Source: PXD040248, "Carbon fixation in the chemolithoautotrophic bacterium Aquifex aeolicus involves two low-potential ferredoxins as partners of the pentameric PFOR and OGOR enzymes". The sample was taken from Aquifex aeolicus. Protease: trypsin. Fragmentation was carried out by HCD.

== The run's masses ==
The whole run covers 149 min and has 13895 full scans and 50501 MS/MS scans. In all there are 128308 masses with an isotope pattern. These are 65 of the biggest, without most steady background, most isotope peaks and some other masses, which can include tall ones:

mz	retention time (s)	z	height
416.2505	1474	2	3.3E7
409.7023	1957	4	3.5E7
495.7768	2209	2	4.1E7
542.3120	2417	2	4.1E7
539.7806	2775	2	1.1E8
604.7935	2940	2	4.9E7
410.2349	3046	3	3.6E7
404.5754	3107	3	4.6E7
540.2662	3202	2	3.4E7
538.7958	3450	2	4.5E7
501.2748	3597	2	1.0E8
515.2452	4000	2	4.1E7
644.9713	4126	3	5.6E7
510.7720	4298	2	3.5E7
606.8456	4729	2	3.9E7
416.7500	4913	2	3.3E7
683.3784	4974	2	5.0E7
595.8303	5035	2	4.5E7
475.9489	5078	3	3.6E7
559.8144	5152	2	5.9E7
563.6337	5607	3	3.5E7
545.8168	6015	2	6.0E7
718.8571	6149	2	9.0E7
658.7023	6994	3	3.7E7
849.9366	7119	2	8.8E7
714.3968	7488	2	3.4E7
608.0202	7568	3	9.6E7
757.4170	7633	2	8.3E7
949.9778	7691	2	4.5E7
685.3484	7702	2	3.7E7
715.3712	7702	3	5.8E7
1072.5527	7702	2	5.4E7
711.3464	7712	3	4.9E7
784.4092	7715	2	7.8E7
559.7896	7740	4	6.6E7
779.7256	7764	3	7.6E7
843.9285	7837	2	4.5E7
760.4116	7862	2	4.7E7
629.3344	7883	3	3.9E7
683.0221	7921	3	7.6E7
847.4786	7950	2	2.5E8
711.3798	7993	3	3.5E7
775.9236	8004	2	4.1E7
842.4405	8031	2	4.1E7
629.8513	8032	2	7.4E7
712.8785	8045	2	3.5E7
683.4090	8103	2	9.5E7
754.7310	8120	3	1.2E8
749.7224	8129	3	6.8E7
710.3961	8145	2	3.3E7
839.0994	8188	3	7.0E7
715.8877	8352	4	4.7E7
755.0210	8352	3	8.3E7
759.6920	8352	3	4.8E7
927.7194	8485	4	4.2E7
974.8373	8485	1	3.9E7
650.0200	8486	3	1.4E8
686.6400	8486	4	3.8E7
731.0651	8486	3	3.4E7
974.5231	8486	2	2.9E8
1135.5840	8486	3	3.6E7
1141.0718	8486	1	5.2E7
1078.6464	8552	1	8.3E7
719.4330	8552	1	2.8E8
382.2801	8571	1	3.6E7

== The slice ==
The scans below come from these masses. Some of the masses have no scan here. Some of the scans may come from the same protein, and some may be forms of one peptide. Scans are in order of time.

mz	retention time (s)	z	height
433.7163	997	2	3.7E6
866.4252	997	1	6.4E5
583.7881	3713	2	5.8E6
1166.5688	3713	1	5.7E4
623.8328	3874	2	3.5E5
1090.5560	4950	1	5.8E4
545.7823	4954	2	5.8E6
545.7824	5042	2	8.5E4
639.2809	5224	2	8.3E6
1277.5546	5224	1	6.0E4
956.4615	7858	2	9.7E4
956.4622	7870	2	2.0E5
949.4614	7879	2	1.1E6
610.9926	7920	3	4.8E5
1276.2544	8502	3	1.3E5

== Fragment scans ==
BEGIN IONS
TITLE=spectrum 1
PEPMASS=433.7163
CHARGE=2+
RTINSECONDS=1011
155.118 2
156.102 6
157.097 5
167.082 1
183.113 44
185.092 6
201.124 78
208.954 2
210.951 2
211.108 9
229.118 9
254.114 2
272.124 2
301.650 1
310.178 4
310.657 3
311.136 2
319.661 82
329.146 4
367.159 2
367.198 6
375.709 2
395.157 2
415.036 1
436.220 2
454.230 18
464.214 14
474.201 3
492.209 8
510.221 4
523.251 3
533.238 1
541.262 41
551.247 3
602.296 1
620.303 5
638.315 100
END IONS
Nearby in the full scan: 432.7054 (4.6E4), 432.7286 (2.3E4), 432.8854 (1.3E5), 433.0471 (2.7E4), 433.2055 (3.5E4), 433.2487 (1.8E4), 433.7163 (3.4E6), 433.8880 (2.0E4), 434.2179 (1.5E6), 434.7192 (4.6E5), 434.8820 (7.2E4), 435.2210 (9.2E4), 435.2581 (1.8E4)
Annotation: 157.097 PS-28 internal | 167.082 PS-18 internal | 185.092 PS internal | 201.124 a2 | 211.108 b2-18 | 229.118 b2 | 254.114 PSS-18 internal | 272.124 PSS internal | 310.178 y2 | 310.657 y6-18(2+) | 319.661 y6(2+) | 329.146 PSSG internal | 367.198 y3 | 395.157 SSGY internal | 436.220 y4-18 | 454.230 y4 | 492.209 PSSGY internal | 523.251 y5-18 | 541.262 y5 | 620.303 y6-18 | 638.315 y6
Candidate sequences: {"EVPSSGYK": "99%"}
Protein: Glutamine synthetase (glnA, O66514)

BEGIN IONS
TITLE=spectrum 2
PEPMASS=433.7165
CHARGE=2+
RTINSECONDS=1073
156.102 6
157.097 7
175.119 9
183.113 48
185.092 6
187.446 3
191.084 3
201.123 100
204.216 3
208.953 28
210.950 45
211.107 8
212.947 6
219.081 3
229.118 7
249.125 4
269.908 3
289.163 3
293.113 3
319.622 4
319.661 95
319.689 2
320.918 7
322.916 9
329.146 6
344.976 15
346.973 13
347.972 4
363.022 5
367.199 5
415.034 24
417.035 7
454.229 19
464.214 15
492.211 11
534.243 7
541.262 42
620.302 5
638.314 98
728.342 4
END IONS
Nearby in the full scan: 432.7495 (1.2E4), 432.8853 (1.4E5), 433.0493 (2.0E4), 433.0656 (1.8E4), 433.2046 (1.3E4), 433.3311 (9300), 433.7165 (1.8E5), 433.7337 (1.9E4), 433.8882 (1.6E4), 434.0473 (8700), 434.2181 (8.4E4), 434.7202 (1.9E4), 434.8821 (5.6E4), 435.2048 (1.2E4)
The same precursor as scan 1. Recurring here: scan 1's b2, y3, y4, y5, y6 and y6(2+).
Annotation: 157.097 PS-28 internal | 185.092 PS internal | 201.123 a2 | 211.107 b2-18 | 229.118 b2 | 319.661 y6(2+) | 329.146 PSSG internal | 367.199 y3 | 454.229 y4 | 492.211 PSSGY internal | 541.262 y5 | 620.302 y6-18 | 638.314 y6
Candidate sequences: {"EVPSSGYK": "99%"}
Protein: Glutamine synthetase (glnA, O66514)

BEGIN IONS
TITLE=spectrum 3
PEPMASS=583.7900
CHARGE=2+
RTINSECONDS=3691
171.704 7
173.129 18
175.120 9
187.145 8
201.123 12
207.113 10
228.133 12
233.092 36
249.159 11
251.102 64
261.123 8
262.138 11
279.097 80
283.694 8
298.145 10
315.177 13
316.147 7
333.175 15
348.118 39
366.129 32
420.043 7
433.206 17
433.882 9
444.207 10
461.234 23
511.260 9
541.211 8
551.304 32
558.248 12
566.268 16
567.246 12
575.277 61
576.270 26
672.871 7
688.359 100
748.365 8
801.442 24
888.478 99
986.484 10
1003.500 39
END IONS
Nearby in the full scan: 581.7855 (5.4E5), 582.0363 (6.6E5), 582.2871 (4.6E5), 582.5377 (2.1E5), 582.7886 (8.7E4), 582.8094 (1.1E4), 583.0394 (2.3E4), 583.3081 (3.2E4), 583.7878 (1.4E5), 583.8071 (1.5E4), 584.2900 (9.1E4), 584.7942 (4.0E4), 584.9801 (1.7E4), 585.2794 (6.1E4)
Annotation: 173.129 SL-28 internal | 201.123 SL internal | 228.133 LN internal | 251.102 a2 | 262.138 y2 | 279.097 b2 | 316.147 y3-17 | 333.175 y3 | 348.118 b3-18 | 366.129 b3 | 444.207 y4-17 | 461.234 y4 | 558.248 y5-17 | 575.277 y5 | 688.359 y6 | 801.442 y7 | 888.478 y8 | 986.484 y9-17 | 1003.500 y9
Candidate sequences: {"YDSLLNQADK": "99%"}
Protein: Glutamine synthetase (glnA, O66514)

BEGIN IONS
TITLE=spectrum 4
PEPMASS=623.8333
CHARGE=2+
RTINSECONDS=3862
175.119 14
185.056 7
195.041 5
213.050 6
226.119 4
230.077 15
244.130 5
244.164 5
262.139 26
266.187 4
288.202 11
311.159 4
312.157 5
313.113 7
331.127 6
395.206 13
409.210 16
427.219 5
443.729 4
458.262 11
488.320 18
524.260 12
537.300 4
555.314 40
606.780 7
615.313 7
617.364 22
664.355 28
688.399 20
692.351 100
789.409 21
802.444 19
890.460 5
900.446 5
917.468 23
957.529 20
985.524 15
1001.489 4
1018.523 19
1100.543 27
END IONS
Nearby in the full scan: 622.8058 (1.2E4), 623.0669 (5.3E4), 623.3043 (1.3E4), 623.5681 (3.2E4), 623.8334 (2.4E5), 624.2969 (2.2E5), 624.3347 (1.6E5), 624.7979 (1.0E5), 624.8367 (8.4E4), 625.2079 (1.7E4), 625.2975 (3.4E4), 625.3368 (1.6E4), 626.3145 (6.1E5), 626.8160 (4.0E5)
Annotation: 244.130 y2-18 | 262.139 y2 | 311.159 b5(2+) | 312.157 PVD internal | 395.206 b7(2+) | 409.210 PPVD internal | 427.219 y8-17(2+) | 443.729 b8(2+) | 458.262 y4 | 524.260 b4 | 537.300 y5-18 | 555.314 y5 | 615.313 precursor-17(2+) | 664.355 a6 | 692.351 b6 | 789.409 b7 | 957.529 a9 | 985.524 b9 | 1100.543 b10
Candidate sequences: {"RGYFPAPPVDK": "99%"}
Protein: Glutamine synthetase (glnA, O66514)
Another precursor seems to contribute: DNTDNAESIIR (2+), giving 175.119 y1 | 230.077 b2 | 288.202 y2 | 331.127 b3 | 488.320 y4 | 617.364 y5 | 688.399 y6 | 802.444 y7 | 917.468 y8

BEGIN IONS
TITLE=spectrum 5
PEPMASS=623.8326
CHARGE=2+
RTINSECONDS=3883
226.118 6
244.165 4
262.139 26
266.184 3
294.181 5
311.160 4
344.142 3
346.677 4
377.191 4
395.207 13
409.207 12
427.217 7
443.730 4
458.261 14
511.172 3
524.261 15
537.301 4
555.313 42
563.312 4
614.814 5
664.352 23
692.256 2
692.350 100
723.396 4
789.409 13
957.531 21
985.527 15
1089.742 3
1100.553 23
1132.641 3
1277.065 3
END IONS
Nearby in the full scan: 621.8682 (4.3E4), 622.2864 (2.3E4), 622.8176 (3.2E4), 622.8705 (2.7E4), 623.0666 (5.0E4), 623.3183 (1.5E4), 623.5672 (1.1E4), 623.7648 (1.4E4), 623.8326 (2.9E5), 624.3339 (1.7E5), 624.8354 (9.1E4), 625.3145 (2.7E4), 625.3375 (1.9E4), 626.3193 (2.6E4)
Same precursor as scan 4 and at about the same time. Recurring here: scan 4's b7, b7(2+), b8(2+), b9, b10, y2, y4 and y5.
Annotation: 262.139 y2 | 294.181 PPV internal | 311.160 b5(2+) | 346.677 b6(2+) | 377.191 b3 | 395.207 b7(2+) | 409.207 PPVD internal | 443.730 b8(2+) | 458.261 y4 | 524.261 b4 | 537.301 y5-18 | 555.313 y5 | 664.352 a6 | 692.350 b6 | 723.396 y7 | 789.409 b7 | 957.531 a9 | 985.527 b9 | 1100.553 b10
Candidate sequences: {"RGYFPAPPVDK": "99%"}
Protein: Glutamine synthetase (glnA, O66514)

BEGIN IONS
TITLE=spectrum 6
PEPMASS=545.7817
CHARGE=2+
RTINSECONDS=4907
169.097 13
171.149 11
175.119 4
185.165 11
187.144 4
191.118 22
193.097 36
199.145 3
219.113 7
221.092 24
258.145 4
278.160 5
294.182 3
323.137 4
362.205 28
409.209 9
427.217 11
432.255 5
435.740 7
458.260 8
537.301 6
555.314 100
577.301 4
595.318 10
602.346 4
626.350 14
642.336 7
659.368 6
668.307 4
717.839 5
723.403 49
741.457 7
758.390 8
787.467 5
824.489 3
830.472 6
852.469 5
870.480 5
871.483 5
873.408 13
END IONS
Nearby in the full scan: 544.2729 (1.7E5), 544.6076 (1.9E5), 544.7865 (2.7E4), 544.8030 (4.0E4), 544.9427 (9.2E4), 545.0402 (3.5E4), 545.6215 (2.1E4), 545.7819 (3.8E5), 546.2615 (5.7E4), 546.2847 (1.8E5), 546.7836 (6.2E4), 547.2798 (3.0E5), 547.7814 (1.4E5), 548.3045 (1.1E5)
Compared with scan 5, this peptide measures about 156.10 Da lighter. Shared peaks include scan 5's y4, y5 and y7. Moved by the same mass: that scan's b3 to 221.092 (b2 here).
Annotation: 169.097 PA internal | 193.097 a2 | 221.092 b2 | 278.160 y5(2+) | 294.182 PPV internal | 362.205 y7(2+) | 409.209 PPVD internal | 435.740 y8(2+) | 458.260 y4 | 537.301 y5-18 | 555.314 y5 | 577.301 PAPPVD internal | 626.350 y6 | 723.403 y7 | 852.469 y8-18 | 870.480 y8 | 871.483 y8 M+1
Candidate sequences: {"GYFPAPPVDK": "99%"}
Protein: Glutamine synthetase (glnA, O66514)

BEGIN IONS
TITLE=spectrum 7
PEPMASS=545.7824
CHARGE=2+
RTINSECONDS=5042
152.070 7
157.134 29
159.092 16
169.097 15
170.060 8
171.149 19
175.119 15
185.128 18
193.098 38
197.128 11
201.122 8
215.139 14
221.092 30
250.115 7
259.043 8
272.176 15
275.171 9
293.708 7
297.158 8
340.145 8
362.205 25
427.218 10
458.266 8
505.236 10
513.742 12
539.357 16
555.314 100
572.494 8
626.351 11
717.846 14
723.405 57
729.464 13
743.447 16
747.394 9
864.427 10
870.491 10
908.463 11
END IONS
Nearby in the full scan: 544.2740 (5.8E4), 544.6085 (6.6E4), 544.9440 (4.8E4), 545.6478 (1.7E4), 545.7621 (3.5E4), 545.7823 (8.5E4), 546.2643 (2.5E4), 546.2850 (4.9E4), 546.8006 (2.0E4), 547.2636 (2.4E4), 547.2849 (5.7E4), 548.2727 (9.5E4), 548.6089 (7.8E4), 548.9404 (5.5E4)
Same precursor as scan 6, but 2 min later. Recurring here: that scan's b2, y4, y5, y6, y7 and y7(2+).
Annotation: 169.097 PA internal | 193.098 a2 | 197.128 PV internal | 221.092 b2 | 362.205 y7(2+) | 458.266 y4 | 555.314 y5 | 626.351 y6 | 723.405 y7
Candidate sequences: {"GYFPAPPVDK": "99%"}
Protein: Glutamine synthetase (glnA, O66514)

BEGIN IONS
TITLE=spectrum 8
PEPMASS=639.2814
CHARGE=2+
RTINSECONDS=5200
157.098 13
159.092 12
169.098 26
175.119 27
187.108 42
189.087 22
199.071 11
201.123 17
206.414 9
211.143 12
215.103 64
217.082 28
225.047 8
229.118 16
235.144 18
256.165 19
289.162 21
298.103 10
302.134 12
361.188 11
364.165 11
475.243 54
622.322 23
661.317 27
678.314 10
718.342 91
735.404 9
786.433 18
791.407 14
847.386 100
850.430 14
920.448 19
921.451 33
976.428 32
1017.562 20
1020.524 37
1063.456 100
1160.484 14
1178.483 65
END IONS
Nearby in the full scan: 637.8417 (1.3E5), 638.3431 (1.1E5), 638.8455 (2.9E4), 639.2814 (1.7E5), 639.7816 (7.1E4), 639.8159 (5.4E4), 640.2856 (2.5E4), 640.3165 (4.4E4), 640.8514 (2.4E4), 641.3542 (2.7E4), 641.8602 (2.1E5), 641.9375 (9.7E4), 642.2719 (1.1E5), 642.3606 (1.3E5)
Annotation: 159.092 imm(W) | 175.119 y1 | 187.108 a2 | 189.087 SE-28 internal | 199.071 SE-18 internal | 215.103 b2 | 217.082 SE internal | 289.162 y2 | 302.134 b3 | 475.243 y3 | 661.317 y4 | 718.342 y5 | 847.386 y6 | 976.428 y7 | 1063.456 y8 | 1160.484 y9-18 | 1178.483 y9
Candidate sequences: {"VDSEEGWWNR": "99%"}
Protein: Glutamine synthetase (glnA, O66514)
Another precursor seems to contribute: GVVVEINSLGC[+57.0215]K (2+), giving 157.098 b2 | 256.165 b3 | 364.165 y3 | 791.407 y7 | 920.448 y8

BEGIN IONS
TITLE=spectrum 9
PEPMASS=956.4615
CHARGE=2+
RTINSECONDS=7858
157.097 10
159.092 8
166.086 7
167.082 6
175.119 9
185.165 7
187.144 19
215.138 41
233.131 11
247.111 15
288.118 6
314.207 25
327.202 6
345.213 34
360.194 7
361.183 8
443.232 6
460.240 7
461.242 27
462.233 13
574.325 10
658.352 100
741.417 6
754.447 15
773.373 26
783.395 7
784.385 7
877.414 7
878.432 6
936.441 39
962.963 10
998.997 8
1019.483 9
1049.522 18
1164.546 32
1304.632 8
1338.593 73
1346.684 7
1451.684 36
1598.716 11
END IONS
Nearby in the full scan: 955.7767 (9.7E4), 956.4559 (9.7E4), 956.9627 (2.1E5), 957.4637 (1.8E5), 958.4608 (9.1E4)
Annotation: 175.119 y1 | 187.144 a2 | 215.138 b2 | 247.111 VM[+15.9949] internal | 288.118 TGE internal | 314.207 b3 | 360.194 LVM[+15.9949] internal | 361.183 y3 | 443.232 b4-18 | 461.242 b4 | 462.233 y4 | 574.325 b5 | 658.352 y6 | 773.373 y7 | 936.441 y8 | 1049.522 y9 | 1164.546 y10 | 1338.593 y11 | 1451.684 y12 | 1598.716 y13
Candidate sequences: {"TLVM[+15.9949]IC[+71.0371]DIYDPVTGER": "90%"}
Protein: Glutamine synthetase (glnA, O66514)

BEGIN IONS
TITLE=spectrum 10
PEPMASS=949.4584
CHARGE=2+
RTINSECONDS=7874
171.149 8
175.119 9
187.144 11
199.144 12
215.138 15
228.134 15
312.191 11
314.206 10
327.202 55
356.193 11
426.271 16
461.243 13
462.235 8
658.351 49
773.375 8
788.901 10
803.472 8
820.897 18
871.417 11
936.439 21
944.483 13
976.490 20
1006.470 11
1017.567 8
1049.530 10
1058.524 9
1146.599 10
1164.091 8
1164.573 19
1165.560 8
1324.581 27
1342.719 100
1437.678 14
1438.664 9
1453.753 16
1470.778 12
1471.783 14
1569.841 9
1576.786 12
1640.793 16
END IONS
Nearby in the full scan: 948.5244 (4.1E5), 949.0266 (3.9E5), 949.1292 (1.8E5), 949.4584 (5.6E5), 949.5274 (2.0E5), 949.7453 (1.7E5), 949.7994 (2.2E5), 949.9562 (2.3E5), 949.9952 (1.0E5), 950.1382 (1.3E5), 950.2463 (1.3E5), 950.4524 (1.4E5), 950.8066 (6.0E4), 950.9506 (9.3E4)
Compared with scan 9, this peptide measures about 14.01 Da lighter. Shared peaks include that scan's b3, b4, y1, y4, y6, y7, y8 and y9. Moved by the same mass: scan 9's y11 to 1324.581, y12 to 1437.678.
Annotation: 175.119 y1 | 187.144 a2 | 215.138 b2 | 314.206 b3 | 461.243 b4 | 462.235 y4 | 658.351 y6 | 773.375 y7 | 936.439 y8 | 1049.530 y9 | 1164.573 y10 | 1324.581 y11 | 1437.678 y12
Candidate sequences: {"TLVM[+15.9949]IC[+57.0215]DIYDPVTGER": "99%"}
Protein: Glutamine synthetase (glnA, O66514)
Another precursor seems to contribute: VVQVQPVEVDVESLVTR (2+), giving 199.144 b2 | 327.202 b3 | 426.271 b4 | 1146.599 y10 | 1342.719 y12 | 1470.778 y13 | 1569.841 y14

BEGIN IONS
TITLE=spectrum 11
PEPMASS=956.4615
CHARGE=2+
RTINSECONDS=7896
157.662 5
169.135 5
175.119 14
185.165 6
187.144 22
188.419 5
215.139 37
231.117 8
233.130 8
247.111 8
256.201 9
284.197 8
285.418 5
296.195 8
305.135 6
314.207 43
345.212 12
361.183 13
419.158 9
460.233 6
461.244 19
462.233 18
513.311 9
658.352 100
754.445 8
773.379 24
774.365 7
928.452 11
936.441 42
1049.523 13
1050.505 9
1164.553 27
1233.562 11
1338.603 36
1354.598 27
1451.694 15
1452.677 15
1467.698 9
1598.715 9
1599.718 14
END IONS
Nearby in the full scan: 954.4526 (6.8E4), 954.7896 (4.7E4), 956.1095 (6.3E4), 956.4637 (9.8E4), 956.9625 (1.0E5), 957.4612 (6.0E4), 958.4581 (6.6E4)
The same precursor as scan 9. Shared peaks include scan 9's y6, y7, y8, y9, y10, y11, y12 and y13.
Annotation: 175.119 y1 | 187.144 a2 | 215.139 b2 | 247.111 VM[+15.9949] internal | 296.195 b3-18 | 314.207 b3 | 361.183 y3 | 461.244 b4 | 462.233 y4 | 658.352 y6 | 773.379 y7 | 936.441 y8 | 1049.523 y9 | 1164.553 y10 | 1338.603 y11 | 1451.694 y12 | 1598.715 y13 | 1599.718 y13 M+1
Candidate sequences: {"TLVM[+15.9949]IC[+71.0371]DIYDPVTGER": "90%"}
Protein: Glutamine synthetase (glnA, O66514)

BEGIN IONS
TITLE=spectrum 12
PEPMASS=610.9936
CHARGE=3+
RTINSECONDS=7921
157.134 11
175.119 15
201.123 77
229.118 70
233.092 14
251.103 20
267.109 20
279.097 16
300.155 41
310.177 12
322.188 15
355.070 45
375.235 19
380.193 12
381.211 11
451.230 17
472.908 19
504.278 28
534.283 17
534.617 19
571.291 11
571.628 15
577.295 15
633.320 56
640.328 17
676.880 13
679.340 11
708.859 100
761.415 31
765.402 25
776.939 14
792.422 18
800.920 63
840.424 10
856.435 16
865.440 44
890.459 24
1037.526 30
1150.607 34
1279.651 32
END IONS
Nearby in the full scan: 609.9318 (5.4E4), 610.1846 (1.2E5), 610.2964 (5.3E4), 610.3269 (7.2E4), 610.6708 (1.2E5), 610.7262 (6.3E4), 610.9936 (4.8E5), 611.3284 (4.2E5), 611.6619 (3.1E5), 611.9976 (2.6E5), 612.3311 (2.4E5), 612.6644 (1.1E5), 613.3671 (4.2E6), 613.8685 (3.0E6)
Annotation: 251.103 a2 | 279.097 b2 | 310.177 y2 | 676.880 y11(2+) | 776.939 y13(2+)
Candidate sequences: {"YDSLLNQADKLFLYK": "60%"}
Protein: Glutamine synthetase (glnA, O66514), if the peptide is right

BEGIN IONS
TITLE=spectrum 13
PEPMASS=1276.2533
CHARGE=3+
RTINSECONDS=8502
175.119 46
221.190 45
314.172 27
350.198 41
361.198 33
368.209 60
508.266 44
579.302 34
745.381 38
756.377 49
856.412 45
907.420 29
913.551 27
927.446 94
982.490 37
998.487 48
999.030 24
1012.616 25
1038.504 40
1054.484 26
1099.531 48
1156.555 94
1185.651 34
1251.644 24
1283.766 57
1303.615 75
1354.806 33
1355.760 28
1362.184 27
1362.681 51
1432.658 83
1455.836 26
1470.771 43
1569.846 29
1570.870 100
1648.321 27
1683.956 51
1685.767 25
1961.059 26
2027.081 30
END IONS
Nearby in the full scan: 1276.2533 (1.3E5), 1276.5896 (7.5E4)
Annotation: 175.119 y1 | 361.198 y2 | 508.266 y3 | 579.302 y4 | 856.412 y6 | 907.420 b9 | 927.446 y7 | 998.487 y8 | 1054.484 b10 | 1099.531 y9 | 1156.555 y10 | 1303.615 y11 | 1432.658 y12
Candidate sequences: {"QTGIGDTAYFGPEAEFFIFDSVEFGTAANYAFWR selected as M+2": "90%"}
Protein: Glutamine synthetase (glnA, O66514)

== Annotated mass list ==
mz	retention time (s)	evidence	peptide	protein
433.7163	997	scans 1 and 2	EVPSSGYK	glnA
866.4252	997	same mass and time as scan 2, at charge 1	EVPSSGYK	glnA
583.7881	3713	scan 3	YDSLLNQADK	glnA
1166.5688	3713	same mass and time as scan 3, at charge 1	YDSLLNQADK	glnA
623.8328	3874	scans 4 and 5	RGYFPAPPVDK	glnA
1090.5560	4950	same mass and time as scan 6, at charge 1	GYFPAPPVDK	glnA
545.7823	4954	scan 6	GYFPAPPVDK	glnA
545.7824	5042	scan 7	GYFPAPPVDK	glnA
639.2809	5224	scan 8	VDSEEGWWNR	glnA
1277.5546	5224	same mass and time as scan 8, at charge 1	VDSEEGWWNR	glnA
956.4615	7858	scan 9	TLVM[+15.9949]IC[+71.0371]DIYDPVTGER	glnA
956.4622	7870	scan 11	TLVM[+15.9949]IC[+71.0371]DIYDPVTGER	glnA
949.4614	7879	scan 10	TLVM[+15.9949]IC[+57.0215]DIYDPVTGER	glnA
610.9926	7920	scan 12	YDSLLNQADKLFLYK (uncertain)	glnA, if the peptide is right
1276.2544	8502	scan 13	QTGIGDTAYFGPEAEFFIFDSVEFGTAANYAFWR selected as M+2	glnA

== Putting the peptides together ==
- Scans 1, 2, 3, 4, 5, 6, 7, 8, 9, 10, 11 and 13: 7 peptides of Glutamine synthetase (glnA, O66514). These scans cover residues 88-103, 121-172, 177-187 and 225-234 of its 469 residues. Scan 12 may belong here too.